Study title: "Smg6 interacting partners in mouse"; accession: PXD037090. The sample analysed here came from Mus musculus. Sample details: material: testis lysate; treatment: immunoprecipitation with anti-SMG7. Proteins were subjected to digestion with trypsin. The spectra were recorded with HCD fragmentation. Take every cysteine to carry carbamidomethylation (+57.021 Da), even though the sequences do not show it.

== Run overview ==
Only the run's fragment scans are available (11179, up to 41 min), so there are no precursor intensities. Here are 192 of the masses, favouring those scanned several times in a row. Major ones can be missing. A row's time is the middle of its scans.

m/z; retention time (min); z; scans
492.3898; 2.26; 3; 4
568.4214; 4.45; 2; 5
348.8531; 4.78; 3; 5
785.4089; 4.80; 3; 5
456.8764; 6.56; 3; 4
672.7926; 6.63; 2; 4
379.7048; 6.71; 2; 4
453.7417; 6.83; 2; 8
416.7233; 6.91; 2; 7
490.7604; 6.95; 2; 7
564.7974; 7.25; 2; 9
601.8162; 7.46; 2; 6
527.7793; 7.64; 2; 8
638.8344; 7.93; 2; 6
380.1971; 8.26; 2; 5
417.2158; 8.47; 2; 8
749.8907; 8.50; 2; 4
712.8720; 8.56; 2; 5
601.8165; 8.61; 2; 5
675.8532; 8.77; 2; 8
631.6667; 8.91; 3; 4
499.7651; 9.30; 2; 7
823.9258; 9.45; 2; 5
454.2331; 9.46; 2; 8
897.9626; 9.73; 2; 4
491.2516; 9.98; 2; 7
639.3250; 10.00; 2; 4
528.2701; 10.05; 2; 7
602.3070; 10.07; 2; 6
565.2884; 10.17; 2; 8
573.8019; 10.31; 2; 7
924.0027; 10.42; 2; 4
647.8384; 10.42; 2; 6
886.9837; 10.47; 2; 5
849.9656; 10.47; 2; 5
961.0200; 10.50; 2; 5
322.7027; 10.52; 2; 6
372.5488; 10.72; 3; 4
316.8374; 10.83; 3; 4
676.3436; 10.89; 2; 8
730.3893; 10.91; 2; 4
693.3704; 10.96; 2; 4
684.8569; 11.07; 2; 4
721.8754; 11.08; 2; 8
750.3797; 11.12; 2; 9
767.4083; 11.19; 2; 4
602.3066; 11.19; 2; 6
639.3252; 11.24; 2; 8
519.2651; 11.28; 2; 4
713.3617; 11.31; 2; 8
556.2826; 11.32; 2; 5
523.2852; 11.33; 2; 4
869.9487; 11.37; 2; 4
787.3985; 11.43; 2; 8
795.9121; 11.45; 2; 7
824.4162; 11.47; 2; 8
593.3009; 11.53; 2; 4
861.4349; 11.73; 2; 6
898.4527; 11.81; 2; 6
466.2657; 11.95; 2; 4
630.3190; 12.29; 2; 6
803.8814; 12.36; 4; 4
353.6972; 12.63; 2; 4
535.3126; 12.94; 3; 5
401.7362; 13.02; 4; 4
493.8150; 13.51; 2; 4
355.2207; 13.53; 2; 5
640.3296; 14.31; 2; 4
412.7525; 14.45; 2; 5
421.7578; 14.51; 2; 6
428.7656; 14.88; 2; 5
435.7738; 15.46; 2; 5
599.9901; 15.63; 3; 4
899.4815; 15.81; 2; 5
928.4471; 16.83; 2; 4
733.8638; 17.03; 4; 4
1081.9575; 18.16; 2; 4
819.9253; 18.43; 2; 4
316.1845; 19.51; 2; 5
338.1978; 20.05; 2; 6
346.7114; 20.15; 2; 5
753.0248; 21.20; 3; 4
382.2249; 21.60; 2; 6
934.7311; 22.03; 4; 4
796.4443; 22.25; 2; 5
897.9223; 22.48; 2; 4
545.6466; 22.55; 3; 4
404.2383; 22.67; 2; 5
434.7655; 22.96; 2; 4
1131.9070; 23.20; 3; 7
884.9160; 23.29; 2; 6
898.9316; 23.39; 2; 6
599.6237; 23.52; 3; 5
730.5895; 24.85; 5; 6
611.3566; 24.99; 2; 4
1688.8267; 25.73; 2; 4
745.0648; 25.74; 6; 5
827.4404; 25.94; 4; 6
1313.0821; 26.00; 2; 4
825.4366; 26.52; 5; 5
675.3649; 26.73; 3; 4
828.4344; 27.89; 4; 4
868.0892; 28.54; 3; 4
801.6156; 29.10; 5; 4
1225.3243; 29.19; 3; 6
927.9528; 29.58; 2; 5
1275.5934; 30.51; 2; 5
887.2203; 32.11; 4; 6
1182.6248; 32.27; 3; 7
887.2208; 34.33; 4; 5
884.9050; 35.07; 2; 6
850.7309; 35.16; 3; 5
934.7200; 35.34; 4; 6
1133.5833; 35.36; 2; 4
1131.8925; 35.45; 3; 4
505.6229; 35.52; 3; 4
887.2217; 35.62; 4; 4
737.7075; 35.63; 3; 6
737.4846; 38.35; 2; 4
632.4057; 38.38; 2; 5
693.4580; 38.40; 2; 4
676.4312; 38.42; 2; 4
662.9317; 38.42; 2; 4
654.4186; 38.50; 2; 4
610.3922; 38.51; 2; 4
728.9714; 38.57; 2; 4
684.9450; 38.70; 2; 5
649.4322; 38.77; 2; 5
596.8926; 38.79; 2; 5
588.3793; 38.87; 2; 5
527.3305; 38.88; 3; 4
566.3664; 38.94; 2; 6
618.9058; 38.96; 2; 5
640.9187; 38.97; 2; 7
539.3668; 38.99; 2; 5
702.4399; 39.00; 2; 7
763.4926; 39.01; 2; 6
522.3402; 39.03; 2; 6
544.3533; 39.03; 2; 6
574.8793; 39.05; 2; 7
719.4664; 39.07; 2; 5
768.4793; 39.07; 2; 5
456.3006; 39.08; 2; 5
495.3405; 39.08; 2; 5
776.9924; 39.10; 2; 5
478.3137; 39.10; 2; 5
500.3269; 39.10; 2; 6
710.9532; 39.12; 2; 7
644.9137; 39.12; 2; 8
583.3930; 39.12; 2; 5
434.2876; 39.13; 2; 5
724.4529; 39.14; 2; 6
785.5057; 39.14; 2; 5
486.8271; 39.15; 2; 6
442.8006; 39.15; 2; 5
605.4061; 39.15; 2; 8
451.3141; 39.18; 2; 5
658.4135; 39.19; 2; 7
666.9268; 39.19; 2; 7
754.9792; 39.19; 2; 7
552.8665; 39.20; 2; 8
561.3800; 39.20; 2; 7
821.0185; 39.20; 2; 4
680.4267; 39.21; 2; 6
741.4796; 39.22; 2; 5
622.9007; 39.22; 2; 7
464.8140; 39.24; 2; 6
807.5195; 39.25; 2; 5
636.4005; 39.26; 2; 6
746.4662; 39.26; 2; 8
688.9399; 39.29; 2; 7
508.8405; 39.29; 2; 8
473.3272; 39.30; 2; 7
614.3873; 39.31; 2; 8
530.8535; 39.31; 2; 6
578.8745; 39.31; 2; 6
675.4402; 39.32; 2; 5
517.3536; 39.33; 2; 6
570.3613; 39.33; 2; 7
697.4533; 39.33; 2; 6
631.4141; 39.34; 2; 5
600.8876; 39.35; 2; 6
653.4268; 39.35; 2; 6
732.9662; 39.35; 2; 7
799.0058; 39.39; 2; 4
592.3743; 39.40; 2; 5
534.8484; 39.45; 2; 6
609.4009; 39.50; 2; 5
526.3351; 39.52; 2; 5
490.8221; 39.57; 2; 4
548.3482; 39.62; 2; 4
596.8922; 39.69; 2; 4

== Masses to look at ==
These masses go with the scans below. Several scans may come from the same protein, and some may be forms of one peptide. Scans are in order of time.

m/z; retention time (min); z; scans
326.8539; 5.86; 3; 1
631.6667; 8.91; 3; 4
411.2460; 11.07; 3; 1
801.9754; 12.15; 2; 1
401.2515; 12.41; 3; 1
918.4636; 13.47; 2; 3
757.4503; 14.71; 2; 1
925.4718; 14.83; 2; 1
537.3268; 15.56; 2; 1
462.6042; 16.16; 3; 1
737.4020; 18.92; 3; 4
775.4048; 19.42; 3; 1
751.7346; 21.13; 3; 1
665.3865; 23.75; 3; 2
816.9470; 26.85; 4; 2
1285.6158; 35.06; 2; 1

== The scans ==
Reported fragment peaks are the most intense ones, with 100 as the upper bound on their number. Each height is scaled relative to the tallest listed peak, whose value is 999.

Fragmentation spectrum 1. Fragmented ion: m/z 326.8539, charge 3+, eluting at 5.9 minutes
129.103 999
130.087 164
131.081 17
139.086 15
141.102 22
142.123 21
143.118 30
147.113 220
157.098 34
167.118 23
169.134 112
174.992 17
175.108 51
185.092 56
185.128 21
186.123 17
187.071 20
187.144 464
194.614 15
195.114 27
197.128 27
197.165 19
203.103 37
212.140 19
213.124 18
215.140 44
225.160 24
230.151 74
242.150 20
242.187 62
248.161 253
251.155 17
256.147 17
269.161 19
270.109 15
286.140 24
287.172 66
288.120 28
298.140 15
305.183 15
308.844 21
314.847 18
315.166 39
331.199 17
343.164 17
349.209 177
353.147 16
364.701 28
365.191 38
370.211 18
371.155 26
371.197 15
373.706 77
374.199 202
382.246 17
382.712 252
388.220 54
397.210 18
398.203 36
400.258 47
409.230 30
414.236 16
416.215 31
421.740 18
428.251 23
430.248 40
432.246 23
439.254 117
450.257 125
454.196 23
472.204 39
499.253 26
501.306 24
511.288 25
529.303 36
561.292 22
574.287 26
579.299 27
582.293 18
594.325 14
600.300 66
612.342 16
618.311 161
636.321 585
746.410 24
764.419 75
Fragment annotation: 147.113 = y1 | 248.161 = y2 | 349.209 = y3 | 175.108 = y3(2+) | 450.257 = y4 | 579.299 = y5 | 636.321 = y6 | 764.419 = y7 | 382.712 = y7(2+) | 439.254 = y8(2+) | 215.140 = b2 | 400.258 = b4 | 529.303 = b5 | 129.103 = y1-18 | 130.087 = y1-17 | 230.151 = y2-18 | 331.199 = y3-18 | 432.246 = y4-18 | 561.292 = y5-18 | 618.311 = y6-18 | 746.410 = y7-18 | 373.706 = y7-18(2+) | 374.199 = y7-17(2+) | 430.248 = y8-18(2+) | 197.128 = b2-18 | 382.246 = b4-18 | 511.288 = b5-18 | 256.147 = b5-18(2+) | 612.342 = b6-18 | 187.144 = a2 | 501.306 = a5 | 185.092 = internal TT-18 | 186.123 = internal KG | 187.071 = internal GE | 203.103 = internal TT | 242.187 = internal LK | 270.109 = internal GET-18 | 288.120 = internal GET | 315.166 = internal KGE | 416.215 = internal KGET | 428.251 = internal LKGE
Leading candidate: TLKGETTTK
Match confidence: high

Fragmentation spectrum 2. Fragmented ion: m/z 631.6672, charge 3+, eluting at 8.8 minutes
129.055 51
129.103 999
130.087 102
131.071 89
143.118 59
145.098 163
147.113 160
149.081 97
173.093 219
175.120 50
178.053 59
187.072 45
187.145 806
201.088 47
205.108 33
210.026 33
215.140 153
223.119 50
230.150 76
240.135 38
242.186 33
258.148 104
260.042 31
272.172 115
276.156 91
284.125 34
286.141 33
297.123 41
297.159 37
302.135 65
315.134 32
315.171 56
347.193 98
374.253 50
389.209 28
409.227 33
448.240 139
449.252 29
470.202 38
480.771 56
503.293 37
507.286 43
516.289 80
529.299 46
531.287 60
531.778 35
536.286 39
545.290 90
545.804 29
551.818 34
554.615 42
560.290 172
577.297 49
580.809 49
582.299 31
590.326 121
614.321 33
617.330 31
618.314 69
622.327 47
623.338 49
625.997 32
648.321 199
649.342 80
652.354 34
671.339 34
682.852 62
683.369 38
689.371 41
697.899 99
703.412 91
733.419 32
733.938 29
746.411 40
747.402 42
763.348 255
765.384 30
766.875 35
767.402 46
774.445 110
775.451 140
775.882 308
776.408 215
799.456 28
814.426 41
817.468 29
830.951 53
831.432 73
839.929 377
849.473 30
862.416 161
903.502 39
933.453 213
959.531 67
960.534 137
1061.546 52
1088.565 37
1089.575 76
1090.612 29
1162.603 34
Compared with scan 1, this peptide measures about 914.44 Da heavier. The peaks in common include scan 1's b2, b5 and y1. Moved by the same mass, divided by the ion's charge: scan 1's y2 to 1162.603 (y11 here), y7(2+) to 839.929 (y16(2+) here).
Fragment annotation: 147.113 = y1 | 276.156 = y2 | 347.193 = y3 | 448.240 = y4 | 648.321 = y6 | 763.348 = y7 | 862.416 = y8 | 933.453 = y9 | 1061.546 = y10 | 1162.603 = y11 | 682.852 = y13(2+) | 775.882 = y15(2+) | 839.929 = y16(2+) | 560.290 = y16(3+) | 215.140 = b2 | 529.299 = b5 | 960.534 = b9 | 480.771 = b9(2+) | 516.289 = b10(2+) | 623.338 = b12(2+) | 129.103 = y1-18 | 130.087 = y1-17 | 258.148 = y2-18 | 766.875 = y15-18(2+) | 814.426 = b8-18 | 507.286 = b10-18(2+) | 765.384 = b15-17(2+) | 187.145 = a2 | 145.098 = internal TA-28 | 173.093 = internal TA | 187.072 = internal GE | 201.088 = internal AE | 230.150 = internal TK | 242.186 = internal LK | 284.125 = internal AET-18 | 286.141 = internal AVD | 302.135 = internal AET
Leading candidate: TLKGETTTKAVDAETAEK
Match confidence: high

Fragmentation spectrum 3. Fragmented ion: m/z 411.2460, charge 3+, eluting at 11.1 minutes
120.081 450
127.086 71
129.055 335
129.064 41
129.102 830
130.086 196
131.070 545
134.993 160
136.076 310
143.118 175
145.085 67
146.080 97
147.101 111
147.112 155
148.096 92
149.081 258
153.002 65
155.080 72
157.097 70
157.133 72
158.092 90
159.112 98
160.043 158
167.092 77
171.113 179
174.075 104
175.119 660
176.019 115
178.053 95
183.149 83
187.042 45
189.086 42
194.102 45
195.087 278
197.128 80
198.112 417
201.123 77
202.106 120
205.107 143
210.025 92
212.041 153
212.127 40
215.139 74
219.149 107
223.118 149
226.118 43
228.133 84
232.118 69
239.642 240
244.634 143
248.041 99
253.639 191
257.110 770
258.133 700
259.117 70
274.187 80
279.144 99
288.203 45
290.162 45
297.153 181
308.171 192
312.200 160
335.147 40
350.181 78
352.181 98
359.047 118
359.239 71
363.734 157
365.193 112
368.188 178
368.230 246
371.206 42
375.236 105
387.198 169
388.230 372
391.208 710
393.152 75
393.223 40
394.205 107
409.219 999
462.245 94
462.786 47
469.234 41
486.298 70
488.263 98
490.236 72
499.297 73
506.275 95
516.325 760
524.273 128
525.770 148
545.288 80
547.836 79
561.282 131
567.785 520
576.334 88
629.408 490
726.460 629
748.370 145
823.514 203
Fragment annotation: 175.119 = y1 | 274.187 = y2 | 388.230 = y3 | 516.325 = y4 | 629.408 = y5 | 726.460 = y6 | 363.734 = y6(2+) | 823.514 = y7 | 462.786 = y8(2+) | 547.836 = y10(2+) | 195.087 = b2 | 308.171 = b3 | 409.219 = b4 | 506.275 = b5 | 253.639 = b5(2+) | 158.092 = y1-17 | 371.206 = y3-17 | 499.297 = y4-17 | 290.162 = b3-18 | 391.208 = b4-18 | 488.263 = b5-18 | 244.634 = b5-18(2+) | 167.092 = a2
Leading candidate: HGITPPLKNVR
Match confidence: high

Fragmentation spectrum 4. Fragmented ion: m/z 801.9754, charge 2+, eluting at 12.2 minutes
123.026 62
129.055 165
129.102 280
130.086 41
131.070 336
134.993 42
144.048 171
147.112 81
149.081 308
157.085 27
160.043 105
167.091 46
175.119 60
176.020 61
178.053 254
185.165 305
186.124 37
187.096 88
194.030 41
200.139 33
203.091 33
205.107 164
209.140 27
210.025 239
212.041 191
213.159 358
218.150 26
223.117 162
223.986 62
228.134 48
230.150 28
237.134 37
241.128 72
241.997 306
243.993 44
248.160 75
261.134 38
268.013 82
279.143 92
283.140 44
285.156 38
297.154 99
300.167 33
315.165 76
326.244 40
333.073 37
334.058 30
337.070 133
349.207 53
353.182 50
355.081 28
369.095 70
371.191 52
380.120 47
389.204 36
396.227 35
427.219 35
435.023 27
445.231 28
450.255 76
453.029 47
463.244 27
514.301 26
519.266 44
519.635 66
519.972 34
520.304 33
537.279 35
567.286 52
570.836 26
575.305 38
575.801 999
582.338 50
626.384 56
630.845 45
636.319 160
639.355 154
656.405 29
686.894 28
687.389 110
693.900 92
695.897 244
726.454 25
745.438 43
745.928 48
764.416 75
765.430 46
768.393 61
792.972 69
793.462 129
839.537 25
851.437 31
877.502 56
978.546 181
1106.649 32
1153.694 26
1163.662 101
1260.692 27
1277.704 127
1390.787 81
Relative to scan 1, the neutral mass is about 624.40 Da heavier. Recurring here: scan 1's y1, y2, y3, y4, y6 and y7. Moved by the same mass: scan 1's b2 to 839.537 (b8 here), b5 to 1153.694 (b11 here).
Fragment annotation: 147.112 = y1 | 248.160 = y2 | 349.207 = y3 | 450.255 = y4 | 636.319 = y6 | 764.416 = y7 | 877.502 = y8 | 978.546 = y9 | 1106.649 = y10 | 1163.662 = y11 | 582.338 = y11(2+) | 1277.704 = y12 | 639.355 = y12(2+) | 1390.787 = y13 | 695.897 = y13(2+) | 745.438 = y14(2+) | 213.159 = b2 | 326.244 = b3 | 726.454 = b7 | 839.537 = b8 | 1153.694 = b11 | 129.102 = y1-18 | 130.086 = y1-17 | 230.150 = y2-18 | 630.845 = y12-17(2+) | 686.894 = y13-18(2+) | 687.389 = y13-17(2+) | 185.165 = a2 | 792.972 = parent-18(2+) | 793.462 = parent-17(2+) | 285.156 = internal ING | 297.154 = internal KGE-18 | 300.167 = internal NGK | 315.165 = internal KGE
Leading candidate: LVINGKTLKGETTTK
Match confidence: high

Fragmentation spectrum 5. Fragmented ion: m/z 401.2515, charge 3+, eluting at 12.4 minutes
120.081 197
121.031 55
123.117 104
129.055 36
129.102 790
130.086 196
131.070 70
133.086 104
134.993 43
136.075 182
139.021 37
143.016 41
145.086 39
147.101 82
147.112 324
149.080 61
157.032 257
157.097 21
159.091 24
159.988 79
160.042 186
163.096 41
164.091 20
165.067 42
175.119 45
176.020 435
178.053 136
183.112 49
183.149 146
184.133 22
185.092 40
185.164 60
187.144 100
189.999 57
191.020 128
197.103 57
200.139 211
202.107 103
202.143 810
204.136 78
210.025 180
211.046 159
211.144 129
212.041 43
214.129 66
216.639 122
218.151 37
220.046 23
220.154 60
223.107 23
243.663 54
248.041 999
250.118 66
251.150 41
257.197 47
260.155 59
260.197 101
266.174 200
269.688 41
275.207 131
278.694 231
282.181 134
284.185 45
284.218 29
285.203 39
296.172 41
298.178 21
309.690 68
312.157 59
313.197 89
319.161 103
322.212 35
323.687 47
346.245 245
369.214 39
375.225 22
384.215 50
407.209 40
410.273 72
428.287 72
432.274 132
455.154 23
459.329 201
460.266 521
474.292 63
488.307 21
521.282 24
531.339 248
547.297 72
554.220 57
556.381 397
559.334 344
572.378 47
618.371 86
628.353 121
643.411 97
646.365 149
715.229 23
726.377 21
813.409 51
Fragment annotation: 147.112 = y1 | 275.207 = y2 | 346.245 = y3 | 459.329 = y4 | 556.381 = y5 | 278.694 = y5(2+) | 643.411 = y6 | 322.212 = y6(2+) | 214.129 = b2 | 313.197 = b3 | 460.266 = b4 | 559.334 = b5 | 646.365 = b6 | 323.687 = b6(2+) | 129.102 = y1-18 | 130.086 = y1-17 | 257.197 = y2-18 | 197.103 = b2-17 | 296.172 = b3-17 | 628.353 = b6-18 | 285.203 = a3 | 432.274 = a4 | 531.339 = a5 | 618.371 = a6 | 282.181 = internal PLA | 298.178 = internal SPL | 369.214 = internal SPLA | 410.273 = internal PLAK | 120.081 = Imm-F
Leading candidate: GRVFVSPLAKK
Match confidence: high

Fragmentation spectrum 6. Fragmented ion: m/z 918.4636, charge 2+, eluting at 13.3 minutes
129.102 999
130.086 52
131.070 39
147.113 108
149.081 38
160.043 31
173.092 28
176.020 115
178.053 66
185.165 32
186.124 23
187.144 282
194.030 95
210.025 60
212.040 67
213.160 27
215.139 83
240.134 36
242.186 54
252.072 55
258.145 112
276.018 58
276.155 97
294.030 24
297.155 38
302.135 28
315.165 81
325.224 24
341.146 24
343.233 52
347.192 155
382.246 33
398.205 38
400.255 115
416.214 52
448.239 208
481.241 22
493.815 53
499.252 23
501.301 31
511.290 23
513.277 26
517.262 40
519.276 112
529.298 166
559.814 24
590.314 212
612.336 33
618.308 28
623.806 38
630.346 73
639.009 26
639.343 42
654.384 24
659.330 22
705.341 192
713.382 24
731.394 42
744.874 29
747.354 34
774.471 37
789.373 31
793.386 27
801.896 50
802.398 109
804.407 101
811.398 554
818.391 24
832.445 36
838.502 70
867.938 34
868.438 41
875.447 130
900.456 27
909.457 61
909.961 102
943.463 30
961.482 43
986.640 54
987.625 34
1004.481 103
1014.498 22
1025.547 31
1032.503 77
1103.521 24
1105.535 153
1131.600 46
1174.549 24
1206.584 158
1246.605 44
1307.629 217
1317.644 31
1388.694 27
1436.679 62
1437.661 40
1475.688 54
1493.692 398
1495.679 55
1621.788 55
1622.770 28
Fragment annotation: 147.113 = y1 | 276.155 = y2 | 347.192 = y3 | 448.239 = y4 | 519.276 = y5 | 590.314 = y6 | 705.341 = y7 | 804.407 = y8 | 875.447 = y9 | 1004.481 = y10 | 1105.535 = y11 | 1206.584 = y12 | 1307.629 = y13 | 1436.679 = y14 | 1493.692 = y15 | 747.354 = y15(2+) | 1621.788 = y16 | 811.398 = y16(2+) | 867.938 = y17(2+) | 215.139 = b2 | 343.233 = b3 | 400.255 = b4 | 529.298 = b5 | 630.346 = b6 | 731.394 = b7 | 832.445 = b8 | 961.482 = b9 | 481.241 = b9(2+) | 1246.605 = b12 | 623.806 = b12(2+) | 1317.644 = b13 | 659.330 = b13(2+) | 1388.694 = b14 | 129.102 = y1-18 | 130.086 = y1-17 | 258.145 = y2-18 | 1475.688 = y15-18 | 802.398 = y16-18(2+) | 325.224 = b3-18 | 382.246 = b4-18 | 511.290 = b5-18 | 612.336 = b6-18 | 713.382 = b7-18 | 943.463 = b9-18 | 187.144 = a2 | 501.301 = a5 | 909.457 = parent-18(2+) | 173.092 = internal AT | 186.124 = internal KG | 242.186 = internal LK | 297.155 = internal KGE-18 | 302.135 = internal TEA | 315.165 = internal KGE | 416.214 = internal KGET | 868.438 = y17(2+)+i | 909.961 = parent-18(2+)+i
Leading candidate: TLKGETTTEAVDAATAEK
Match confidence: high

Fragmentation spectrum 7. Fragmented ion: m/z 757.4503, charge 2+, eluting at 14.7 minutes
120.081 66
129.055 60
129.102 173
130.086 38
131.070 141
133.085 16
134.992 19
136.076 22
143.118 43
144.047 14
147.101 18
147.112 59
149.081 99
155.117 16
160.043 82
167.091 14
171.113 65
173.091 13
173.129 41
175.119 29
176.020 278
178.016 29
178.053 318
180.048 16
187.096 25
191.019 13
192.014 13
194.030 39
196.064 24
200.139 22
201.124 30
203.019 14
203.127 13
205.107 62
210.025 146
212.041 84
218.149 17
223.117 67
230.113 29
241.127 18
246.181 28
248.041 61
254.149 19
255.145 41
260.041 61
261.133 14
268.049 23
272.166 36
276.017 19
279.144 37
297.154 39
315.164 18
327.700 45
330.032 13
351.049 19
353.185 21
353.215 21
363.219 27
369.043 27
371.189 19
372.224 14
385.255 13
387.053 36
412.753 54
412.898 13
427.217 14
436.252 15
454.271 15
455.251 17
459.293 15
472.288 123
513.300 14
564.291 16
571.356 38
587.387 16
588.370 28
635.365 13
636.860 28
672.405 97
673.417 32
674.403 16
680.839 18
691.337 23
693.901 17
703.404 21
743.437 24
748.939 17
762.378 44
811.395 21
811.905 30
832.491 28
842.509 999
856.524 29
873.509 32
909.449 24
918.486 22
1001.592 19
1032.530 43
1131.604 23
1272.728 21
Fragment annotation: 147.112 = y1 | 246.181 = y2 | 588.370 = y5 | 703.404 = y6 | 873.509 = y8 | 1001.592 = y9 | 1272.728 = y12 | 636.860 = y12(2+) | 513.300 = b5 | 129.102 = y1-18 | 130.086 = y1-17 | 571.356 = y5-17 | 455.251 = b9-17(2+) | 748.939 = parent-17(2+)
Leading candidate: KLAAEKGIDLTQVK
Match confidence: fairly high
Further peaks fit a co-eluting peptide: KTCTTVAFTQVNSEDKGALAK, charge 3, m/z 757.05; its peaks: 218.149 = y2 | 459.293 = y5 | 587.387 = y6 | 762.378 = b7 | 909.449 = b8 | 918.486 = y9 | 1032.530 = y10 | 1131.604 = y11

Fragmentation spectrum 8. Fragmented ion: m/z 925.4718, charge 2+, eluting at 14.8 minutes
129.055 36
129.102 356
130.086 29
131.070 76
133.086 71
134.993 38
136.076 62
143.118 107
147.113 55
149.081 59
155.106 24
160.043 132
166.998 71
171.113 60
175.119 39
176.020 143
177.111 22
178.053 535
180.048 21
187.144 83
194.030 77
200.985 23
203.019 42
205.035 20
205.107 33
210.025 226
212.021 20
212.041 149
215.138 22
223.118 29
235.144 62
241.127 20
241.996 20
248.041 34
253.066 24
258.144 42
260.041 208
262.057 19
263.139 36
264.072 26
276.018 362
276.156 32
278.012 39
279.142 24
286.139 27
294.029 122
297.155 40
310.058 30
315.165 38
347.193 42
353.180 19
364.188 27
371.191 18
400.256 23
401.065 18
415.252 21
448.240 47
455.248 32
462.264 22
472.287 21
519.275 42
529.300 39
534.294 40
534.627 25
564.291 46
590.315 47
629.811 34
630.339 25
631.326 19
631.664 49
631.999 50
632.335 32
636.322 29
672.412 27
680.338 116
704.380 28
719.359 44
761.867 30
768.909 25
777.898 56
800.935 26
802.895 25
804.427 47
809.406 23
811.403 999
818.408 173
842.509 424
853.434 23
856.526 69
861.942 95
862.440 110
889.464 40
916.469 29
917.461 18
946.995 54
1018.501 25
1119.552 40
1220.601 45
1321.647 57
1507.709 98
Fragment annotation: none
Leading candidate: unassigned

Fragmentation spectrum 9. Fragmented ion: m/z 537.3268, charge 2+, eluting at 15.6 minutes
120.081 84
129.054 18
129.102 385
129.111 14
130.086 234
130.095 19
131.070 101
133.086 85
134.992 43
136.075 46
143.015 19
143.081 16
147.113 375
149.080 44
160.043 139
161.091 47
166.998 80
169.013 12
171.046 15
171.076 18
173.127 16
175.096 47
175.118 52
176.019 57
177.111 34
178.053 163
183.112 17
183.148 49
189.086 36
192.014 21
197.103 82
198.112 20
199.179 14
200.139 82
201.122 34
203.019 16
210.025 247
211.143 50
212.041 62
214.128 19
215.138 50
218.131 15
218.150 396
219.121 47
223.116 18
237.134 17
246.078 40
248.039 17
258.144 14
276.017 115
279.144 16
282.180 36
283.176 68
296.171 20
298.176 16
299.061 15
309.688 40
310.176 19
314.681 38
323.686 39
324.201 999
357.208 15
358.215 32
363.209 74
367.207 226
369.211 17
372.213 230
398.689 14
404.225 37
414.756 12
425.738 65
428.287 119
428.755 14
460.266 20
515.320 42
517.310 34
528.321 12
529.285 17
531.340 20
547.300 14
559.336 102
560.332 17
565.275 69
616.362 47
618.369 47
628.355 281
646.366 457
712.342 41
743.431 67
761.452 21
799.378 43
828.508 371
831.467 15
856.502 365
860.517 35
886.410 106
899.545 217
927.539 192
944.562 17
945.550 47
Against scan 5, this peptide measures about 128.09 Da lighter. Shared peaks include that scan's b2, b4, b5, b6, b6(2+) and y1. Shifted by that mass: scan 5's y3 to 218.150 (y2 here), y5 to 428.287 (y4 here), y6 to 515.320 (y5 here).
Fragment annotation: 147.113 = y1 | 218.150 = y2 | 428.287 = y4 | 515.320 = y5 | 761.452 = y7 | 860.517 = y8 | 214.128 = b2 | 460.266 = b4 | 559.336 = b5 | 646.366 = b6 | 323.686 = b6(2+) | 372.213 = b7(2+) | 856.502 = b8 | 428.755 = b8(2+) | 927.539 = b9 | 129.102 = y1-18 | 130.086 = y1-17 | 200.139 = y2-18 | 201.122 = y2-17 | 197.103 = b2-17 | 296.171 = b3-17 | 628.355 = b6-18 | 314.681 = b6-18(2+) | 363.209 = b7-18(2+) | 531.340 = a5 | 618.369 = a6 | 828.508 = a8 | 899.545 = a9 | 528.321 = parent-18(2+) | 282.180 = internal PLA | 298.176 = internal SPL | 369.211 = internal SPLA | 120.081 = Imm-F
Leading candidate: GRVFVSPLAK
Match confidence: high

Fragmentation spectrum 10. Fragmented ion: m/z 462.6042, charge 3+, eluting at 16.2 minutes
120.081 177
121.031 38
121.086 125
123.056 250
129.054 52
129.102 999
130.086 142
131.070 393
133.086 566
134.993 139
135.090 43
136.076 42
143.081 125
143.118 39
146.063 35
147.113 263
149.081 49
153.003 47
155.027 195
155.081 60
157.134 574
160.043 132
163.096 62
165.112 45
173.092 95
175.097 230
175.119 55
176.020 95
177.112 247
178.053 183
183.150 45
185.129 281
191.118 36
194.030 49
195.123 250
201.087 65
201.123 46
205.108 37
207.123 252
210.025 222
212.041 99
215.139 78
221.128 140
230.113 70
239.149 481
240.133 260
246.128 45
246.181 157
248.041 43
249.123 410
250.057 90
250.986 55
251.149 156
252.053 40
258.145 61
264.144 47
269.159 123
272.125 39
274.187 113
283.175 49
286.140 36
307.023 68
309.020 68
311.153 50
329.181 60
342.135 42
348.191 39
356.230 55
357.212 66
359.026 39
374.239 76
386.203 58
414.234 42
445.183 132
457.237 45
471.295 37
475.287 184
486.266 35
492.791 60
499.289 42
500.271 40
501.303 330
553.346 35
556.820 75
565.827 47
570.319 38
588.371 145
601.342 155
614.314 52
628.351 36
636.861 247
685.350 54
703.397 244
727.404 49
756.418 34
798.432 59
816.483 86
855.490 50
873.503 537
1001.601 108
Compared with scan 7, the neutral mass is about 128.10 Da lighter. Recurring here: scan 7's y1, y2, y5, y6, y8, y9 and y12(2+).
Fragment annotation: 147.113 = y1 | 246.181 = y2 | 374.239 = y3 | 475.287 = y4 | 588.371 = y5 | 703.397 = y6 | 816.483 = y7 | 873.503 = y8 | 1001.601 = y9 | 501.303 = y9(2+) | 565.827 = y10(2+) | 601.342 = y11(2+) | 636.861 = y12(2+) | 185.129 = b2 | 570.319 = b6 | 798.432 = b8 | 129.102 = y1-18 | 130.086 = y1-17 | 356.230 = y3-18 | 357.212 = y3-17 | 855.490 = y8-18 | 492.791 = y9-17(2+) | 556.820 = y10-18(2+) | 628.351 = y12-17(2+) | 157.134 = a2 | 272.125 = internal AAE | 286.140 = internal GID | 329.181 = internal AEK | 386.203 = internal AEKG | 414.234 = internal KGID
Leading candidate: LAAEKGIDLTQVK
Match confidence: high

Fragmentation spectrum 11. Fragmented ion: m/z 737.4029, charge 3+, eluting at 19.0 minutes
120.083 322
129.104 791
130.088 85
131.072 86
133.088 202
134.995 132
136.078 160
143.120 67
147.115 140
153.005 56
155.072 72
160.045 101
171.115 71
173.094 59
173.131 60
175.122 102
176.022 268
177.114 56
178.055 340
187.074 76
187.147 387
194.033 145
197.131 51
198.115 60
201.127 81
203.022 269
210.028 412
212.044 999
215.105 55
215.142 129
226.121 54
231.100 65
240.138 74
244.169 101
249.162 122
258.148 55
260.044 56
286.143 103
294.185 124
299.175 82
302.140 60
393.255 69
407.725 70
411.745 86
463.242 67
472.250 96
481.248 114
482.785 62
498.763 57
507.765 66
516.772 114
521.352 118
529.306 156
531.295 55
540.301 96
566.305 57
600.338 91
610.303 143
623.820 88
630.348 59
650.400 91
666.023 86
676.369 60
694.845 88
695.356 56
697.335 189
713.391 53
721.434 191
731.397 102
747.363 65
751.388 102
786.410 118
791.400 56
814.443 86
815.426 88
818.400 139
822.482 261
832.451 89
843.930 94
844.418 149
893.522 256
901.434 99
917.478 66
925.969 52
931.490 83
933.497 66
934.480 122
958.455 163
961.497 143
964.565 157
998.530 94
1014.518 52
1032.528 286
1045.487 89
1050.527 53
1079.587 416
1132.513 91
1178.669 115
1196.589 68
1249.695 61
Relative to scan 6, the neutral mass is about 374.27 Da heavier. The peaks in common include that scan's b5, b6, b7, b8, b9, b9(2+), b12(2+) and y1. Shifted by that mass, divided by the ion's charge: scan 6's y9 to 1249.695 (y12 here), y15(2+) to 934.480 (y18(2+) here), y16(2+) to 998.530 (y19(2+) here).
Fragment annotation: 147.115 = y1 | 294.185 = y2 | 393.255 = y3 | 197.131 = y3(2+) | 521.352 = y4 | 650.400 = y5 | 721.434 = y6 | 822.482 = y7 | 411.745 = y7(2+) | 893.522 = y8 | 964.565 = y9 | 482.785 = y9(2+) | 1079.587 = y10 | 540.301 = y10(2+) | 1249.695 = y12 | 934.480 = y18(2+) | 998.530 = y19(2+) | 666.023 = y19(3+) | 215.142 = b2 | 529.306 = b5 | 630.348 = b6 | 731.397 = b7 | 832.451 = b8 | 961.497 = b9 | 481.248 = b9(2+) | 1032.528 = b10 | 516.772 = b10(2+) | 566.305 = b11(2+) | 623.820 = b12(2+) | 129.104 = y1-18 | 130.088 = y1-17 | 531.295 = y10-18(2+) | 925.969 = y18-17(2+) | 713.391 = b7-18 | 814.443 = b8-18 | 815.426 = b8-17 | 407.725 = b8-18(2+) | 472.250 = b9-18(2+) | 1014.518 = b10-18 | 507.765 = b10-18(2+) | 187.147 = a2 | 933.497 = a9 | 286.143 = internal AVD | 302.140 = internal TEA | 120.083 = Imm-F
Leading candidate: TLKGETTTEAVDAATAEKVFK
Match confidence: fairly high

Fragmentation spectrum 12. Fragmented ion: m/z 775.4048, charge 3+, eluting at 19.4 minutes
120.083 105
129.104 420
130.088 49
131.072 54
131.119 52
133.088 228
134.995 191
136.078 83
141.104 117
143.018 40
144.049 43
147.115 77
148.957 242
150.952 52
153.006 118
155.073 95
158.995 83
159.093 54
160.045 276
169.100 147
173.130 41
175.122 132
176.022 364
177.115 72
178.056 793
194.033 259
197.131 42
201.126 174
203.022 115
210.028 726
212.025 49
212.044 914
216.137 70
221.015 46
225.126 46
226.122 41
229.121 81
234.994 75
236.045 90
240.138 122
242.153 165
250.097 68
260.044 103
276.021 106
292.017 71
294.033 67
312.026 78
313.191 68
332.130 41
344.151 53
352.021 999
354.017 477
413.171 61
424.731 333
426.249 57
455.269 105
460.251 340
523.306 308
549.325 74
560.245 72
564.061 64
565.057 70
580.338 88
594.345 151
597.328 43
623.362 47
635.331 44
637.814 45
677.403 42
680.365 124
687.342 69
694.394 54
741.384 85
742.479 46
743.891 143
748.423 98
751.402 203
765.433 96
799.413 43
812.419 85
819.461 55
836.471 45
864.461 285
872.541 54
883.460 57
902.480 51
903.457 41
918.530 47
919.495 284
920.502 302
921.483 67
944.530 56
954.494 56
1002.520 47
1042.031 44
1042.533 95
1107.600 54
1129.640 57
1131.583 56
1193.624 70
Fragment annotation: 175.122 = y1 | 426.249 = y4 | 523.306 = y5 | 594.345 = y6 | 741.384 = y7 | 812.419 = y8 | 883.460 = y9 | 954.494 = y10 | 1193.624 = y13 | 229.121 = b2 | 344.151 = b3 | 1131.583 = b11 | 748.423 = y8-64 | 819.461 = y9-64 | 413.171 = b4-18 | 560.245 = b5-18 | 1042.533 = b10-18 | 201.126 = a2 | 120.083 = Imm-F
Leading candidate: DIDSFVPSKAAPAAAAAM(+15.99)APPGPR
Match confidence: fairly high

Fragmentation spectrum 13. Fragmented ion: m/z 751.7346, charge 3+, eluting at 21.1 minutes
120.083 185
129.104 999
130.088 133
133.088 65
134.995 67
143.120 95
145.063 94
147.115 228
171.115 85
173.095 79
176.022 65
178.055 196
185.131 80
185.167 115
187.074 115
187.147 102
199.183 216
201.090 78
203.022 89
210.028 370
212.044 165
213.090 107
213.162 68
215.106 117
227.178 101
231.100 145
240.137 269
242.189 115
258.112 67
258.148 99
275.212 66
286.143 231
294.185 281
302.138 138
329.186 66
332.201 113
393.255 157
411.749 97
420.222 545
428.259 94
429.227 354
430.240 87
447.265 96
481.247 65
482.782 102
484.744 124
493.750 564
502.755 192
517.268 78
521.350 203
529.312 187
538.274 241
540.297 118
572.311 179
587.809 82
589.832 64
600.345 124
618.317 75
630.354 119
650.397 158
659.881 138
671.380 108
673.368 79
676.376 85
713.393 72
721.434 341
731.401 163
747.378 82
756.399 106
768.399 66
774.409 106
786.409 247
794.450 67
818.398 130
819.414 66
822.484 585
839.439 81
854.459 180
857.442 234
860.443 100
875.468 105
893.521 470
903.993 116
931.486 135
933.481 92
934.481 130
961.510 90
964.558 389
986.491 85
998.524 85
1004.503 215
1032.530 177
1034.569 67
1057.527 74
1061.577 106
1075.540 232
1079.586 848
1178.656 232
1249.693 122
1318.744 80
Relative to scan 11, the neutral mass is about 43.00 Da heavier. Shared peaks include scan 11's y8, y9, y9(2+), y10, y10(2+), y12, y18(2+) and y19(2+). Moved by the same mass, divided by the ion's charge: scan 11's b5 to 572.311, b7 to 774.409, b9 to 1004.503, b9(2+) to 502.755, b10 to 1075.540.
Fragment annotation: 147.115 = y1 | 294.185 = y2 | 393.255 = y3 | 521.350 = y4 | 650.397 = y5 | 721.434 = y6 | 822.484 = y7 | 411.749 = y7(2+) | 893.521 = y8 | 447.265 = y8(2+) | 964.558 = y9 | 482.782 = y9(2+) | 1079.586 = y10 | 540.297 = y10(2+) | 1178.656 = y11 | 589.832 = y11(2+) | 1249.693 = y12 | 934.481 = y18(2+) | 998.524 = y19(2+) | 145.063 = b1 | 258.148 = b2 | 572.311 = b5 | 774.409 = b7 | 1004.503 = b9 | 502.755 = b9(2+) | 1075.540 = b10 | 538.274 = b10(2+) | 587.809 = b11(2+) | 129.104 = y1-18 | 130.088 = y1-17 | 1061.577 = y10-18 | 240.137 = b2-18 | 756.399 = b7-18 | 857.442 = b8-18 | 429.227 = b8-18(2+) | 986.491 = b9-18 | 493.750 = b9-18(2+) | 1057.527 = b10-18 | 143.120 = internal AV-28 | 171.115 = internal AV | 173.095 = internal AT | 187.074 = internal GE | 201.090 = internal EA | 213.090 = internal ET-18 | 215.106 = internal VD | 231.100 = internal ET | 242.189 = internal LK | 258.112 = internal DAA | 286.143 = internal AVD | 302.138 = internal TEA | 329.186 = internal AEK | 428.259 = internal LKGE | 120.083 = Imm-F
Leading candidate: (+43.01)-TLKGETTTEAVDAATAEKVFK
Match confidence: medium

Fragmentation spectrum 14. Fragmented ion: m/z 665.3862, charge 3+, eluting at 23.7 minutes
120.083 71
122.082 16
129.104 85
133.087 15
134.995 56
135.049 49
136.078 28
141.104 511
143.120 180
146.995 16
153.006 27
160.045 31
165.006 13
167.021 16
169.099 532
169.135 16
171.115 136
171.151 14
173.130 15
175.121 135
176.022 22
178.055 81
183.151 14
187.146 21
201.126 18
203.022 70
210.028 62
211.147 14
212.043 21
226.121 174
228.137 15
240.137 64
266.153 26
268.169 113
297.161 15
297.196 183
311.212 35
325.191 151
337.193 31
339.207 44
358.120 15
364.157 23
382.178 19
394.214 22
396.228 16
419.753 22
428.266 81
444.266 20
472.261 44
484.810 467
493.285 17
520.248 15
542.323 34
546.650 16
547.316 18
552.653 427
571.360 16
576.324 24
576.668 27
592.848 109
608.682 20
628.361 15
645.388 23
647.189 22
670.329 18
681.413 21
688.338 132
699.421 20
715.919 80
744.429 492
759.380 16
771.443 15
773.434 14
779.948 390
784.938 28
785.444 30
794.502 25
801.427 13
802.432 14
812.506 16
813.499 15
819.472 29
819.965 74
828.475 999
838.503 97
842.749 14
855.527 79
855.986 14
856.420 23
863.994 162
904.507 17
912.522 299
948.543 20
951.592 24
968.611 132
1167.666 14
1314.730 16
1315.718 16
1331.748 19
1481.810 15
Fragment annotation: 175.121 = y1 | 645.388 = y5 | 855.527 = y7 | 428.266 = y7(2+) | 968.611 = y8 | 484.810 = y8(2+) | 542.323 = y9(2+) | 592.848 = y10(2+) | 1331.748 = y11 | 715.919 = y12(2+) | 744.429 = y13(2+) | 779.948 = y14(2+) | 828.475 = y15(2+) | 863.994 = y16(2+) | 912.522 = y17(2+) | 608.682 = y17(3+) | 171.115 = b2 | 268.169 = b3 | 339.207 = b4 | 628.361 = y5-17 | 838.503 = y7-17 | 419.753 = y7-17(2+) | 951.592 = y8-17 | 1167.666 = y10-17 | 1314.730 = y11-17 | 819.472 = y15-18(2+) | 819.965 = y15-17(2+) | 143.120 = a2 | 311.212 = a4 | 141.104 = internal AP-28 | 169.099 = internal AP | 173.130 = internal IS-28 | 183.151 = internal IP-28 | 201.126 = internal IS | 211.147 = internal IP | 226.121 = internal PAG | 228.137 = internal NI | 240.137 = internal APA | 266.153 = internal PAP | 297.161 = internal APAG | 325.191 = internal PAGV | 337.193 = internal APAP | 364.157 = internal FTD | 394.214 = internal PAPAG | 472.261 = internal PAGVF | 493.285 = internal PAPAGV | 681.413 = internal PISNIR | 120.083 = Imm-F
Leading candidate: VAPAPAGVFTDIPISNIRR
Match confidence: fairly high

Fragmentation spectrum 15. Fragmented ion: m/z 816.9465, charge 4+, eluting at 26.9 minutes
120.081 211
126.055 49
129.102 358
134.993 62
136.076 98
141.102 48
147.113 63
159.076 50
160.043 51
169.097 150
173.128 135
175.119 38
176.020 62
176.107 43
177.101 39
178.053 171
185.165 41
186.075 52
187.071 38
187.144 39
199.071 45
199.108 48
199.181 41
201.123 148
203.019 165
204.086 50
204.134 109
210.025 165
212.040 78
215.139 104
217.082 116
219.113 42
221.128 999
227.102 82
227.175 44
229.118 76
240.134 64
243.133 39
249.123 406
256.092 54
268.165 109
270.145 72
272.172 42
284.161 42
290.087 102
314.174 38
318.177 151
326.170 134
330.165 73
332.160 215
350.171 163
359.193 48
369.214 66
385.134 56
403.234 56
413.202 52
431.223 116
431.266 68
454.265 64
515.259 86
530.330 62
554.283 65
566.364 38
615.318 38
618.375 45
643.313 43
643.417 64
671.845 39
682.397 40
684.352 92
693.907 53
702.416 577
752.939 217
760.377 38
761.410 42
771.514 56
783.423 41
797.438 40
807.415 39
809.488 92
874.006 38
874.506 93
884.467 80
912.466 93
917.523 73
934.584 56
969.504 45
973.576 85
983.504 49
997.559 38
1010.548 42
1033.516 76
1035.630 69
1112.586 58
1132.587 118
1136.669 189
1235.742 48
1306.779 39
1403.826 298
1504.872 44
Fragment annotation: 147.113 = y1 | 204.134 = y2 | 318.177 = y3 | 431.266 = y4 | 530.330 = y5 | 643.417 = y6 | 771.514 = y7 | 934.584 = y8 | 1035.630 = y9 | 1136.669 = y10 | 1235.742 = y11 | 618.375 = y11(2+) | 1306.779 = y12 | 1403.826 = y13 | 702.416 = y13(2+) | 1504.872 = y14 | 752.939 = y14(2+) | 809.488 = y15(2+) | 874.006 = y16(2+) | 917.523 = y17(2+) | 1010.548 = y19(2+) | 249.123 = b2 | 350.171 = b3 | 807.415 = b7 | 1033.516 = b9 | 1132.587 = b10 | 129.102 = y1-18 | 693.907 = y13-17(2+) | 332.160 = b3-18 | 431.223 = b4-18 | 671.845 = b12-18(2+) | 221.128 = a2 | 141.102 = internal PA-28 | 159.076 = internal AS | 169.097 = internal PA | 173.128 = internal TV-28 | 187.071 = internal DA | 187.144 = internal LT-28 | 199.071 = internal SE-18 | 199.108 = internal TP | 201.123 = internal TV | 215.139 = internal LT | 217.082 = internal SE | 227.102 = internal PE | 229.118 = internal EV | 243.133 = internal EL | 268.165 = internal PAV | 270.145 = internal TPA | 326.170 = internal PEV | 330.165 = internal VTE | 359.193 = internal TEK | 369.214 = internal TPAV | 454.265 = internal KPEV | 554.283 = internal PEVID | 120.081 = Imm-F | 136.076 = Imm-Y
Leading candidate: TFTVTEKPEVIDASELTPAVTTYKLVINGK
Match confidence: high

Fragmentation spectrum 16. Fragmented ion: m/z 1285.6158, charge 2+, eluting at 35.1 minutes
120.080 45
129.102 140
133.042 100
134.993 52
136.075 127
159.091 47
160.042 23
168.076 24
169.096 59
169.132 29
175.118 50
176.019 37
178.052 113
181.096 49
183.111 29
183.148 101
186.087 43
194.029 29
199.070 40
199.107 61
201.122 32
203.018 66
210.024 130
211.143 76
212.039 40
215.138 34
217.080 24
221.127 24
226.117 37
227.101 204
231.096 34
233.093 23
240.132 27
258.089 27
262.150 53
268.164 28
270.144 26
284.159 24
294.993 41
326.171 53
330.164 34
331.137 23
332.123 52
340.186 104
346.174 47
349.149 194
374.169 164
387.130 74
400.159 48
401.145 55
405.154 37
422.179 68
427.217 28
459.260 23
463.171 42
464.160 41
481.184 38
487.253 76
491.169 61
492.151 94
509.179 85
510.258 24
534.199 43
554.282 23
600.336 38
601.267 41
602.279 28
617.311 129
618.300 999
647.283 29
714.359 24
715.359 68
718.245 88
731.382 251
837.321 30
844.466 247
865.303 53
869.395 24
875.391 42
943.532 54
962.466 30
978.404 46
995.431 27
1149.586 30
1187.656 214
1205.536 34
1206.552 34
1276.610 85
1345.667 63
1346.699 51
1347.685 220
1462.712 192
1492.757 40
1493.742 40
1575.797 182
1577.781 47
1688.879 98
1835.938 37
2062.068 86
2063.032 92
Fragment annotation: 175.118 = y1 | 262.150 = y2 | 422.179 = y3 | 618.300 = y5 | 731.382 = y6 | 844.466 = y7 | 943.532 = y8 | 1187.656 = y10 | 1347.685 = y11 | 1462.712 = y12 | 1575.797 = y13 | 1688.879 = y14 | 1835.938 = y15 | 186.087 = b2 | 349.149 = b3 | 509.179 = b4 | 995.431 = b8 | 405.154 = y3-17 | 714.359 = y6-17 | 168.076 = b2-18 | 331.137 = b3-18 | 332.123 = b3-17 | 491.169 = b4-18 | 492.151 = b4-17 | 718.245 = b6-17 | 978.404 = b8-17 | 481.184 = a4 | 1276.610 = parent-18(2+) | 183.148 = internal LP-28 | 199.107 = internal PE-28 | 211.143 = internal LP | 227.101 = internal PE | 258.089 = internal CP | 374.169 = internal PEF | 387.130 = internal CPE | 487.253 = internal PEFL | 534.199 = internal CPEF | 600.336 = internal PEFLL | 715.359 = internal PEFLLD | 120.080 = Imm-F | 133.042 = Imm-C(cam) | 136.075 = Imm-Y
Leading candidate: QGYCPEFLLDCPFVLLPVCSR
Match confidence: high

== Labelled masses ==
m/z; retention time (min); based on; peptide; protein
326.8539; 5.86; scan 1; TLKGETTTK; spg of Streptococcus sp., a contaminant
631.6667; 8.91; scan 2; TLKGETTTKAVDAETAEK; spg of Streptococcus sp., a contaminant
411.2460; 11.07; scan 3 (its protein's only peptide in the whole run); HGITPPLKNVR; Taf7l (rests on one peptide)
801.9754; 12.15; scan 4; LVINGKTLKGETTTK; spg of Streptococcus sp., a contaminant
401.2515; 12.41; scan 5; GRVFVSPLAKK; Dlat
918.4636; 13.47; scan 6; TLKGETTTEAVDAATAEK; spg of Streptococcus sp., a contaminant
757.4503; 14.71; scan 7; KLAAEKGIDLTQVK; Dlat
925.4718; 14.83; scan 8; unassigned; -
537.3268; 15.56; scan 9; GRVFVSPLAK; Dlat
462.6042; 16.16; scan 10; LAAEKGIDLTQVK; Dlat
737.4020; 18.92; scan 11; TLKGETTTEAVDAATAEKVFK; spg of Streptococcus sp., a contaminant
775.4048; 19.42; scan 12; DIDSFVPSKAAPAAAAAM(+15.99)APPGPR; Dlat
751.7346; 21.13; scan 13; (+43.01)-TLKGETTTEAVDAATAEKVFK (uncertain); spg of Streptococcus sp., a contaminant, if the peptide is right
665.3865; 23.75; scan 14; VAPAPAGVFTDIPISNIRR; Dlat
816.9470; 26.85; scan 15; TFTVTEKPEVIDASELTPAVTTYKLVINGK; spg of Streptococcus sp., a contaminant
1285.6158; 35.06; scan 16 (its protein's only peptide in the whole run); QGYCPEFLLDCPFVLLPVCSR; Wfdc15a (rests on one peptide)

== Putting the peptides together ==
- Scans 1, 2, 4, 6, 11 and 15: 6 peptides of Immunoglobulin G-binding protein G (spg, P06654, Streptococcus sp.), a common contaminant. These scans cover residues 237-257 and 277-324 of its 448 residues. Scan 13 may belong here too.
- Scans 5, 7, 9, 10, 12 and 14: 6 peptides of Dihydrolipoyllysine-residue acetyltransferase component of pyruvate dehydrogenase complex, mitochondrial (Dlat, Q8BMF4). These scans cover residues 348-371 and 383-425 of its 642 residues.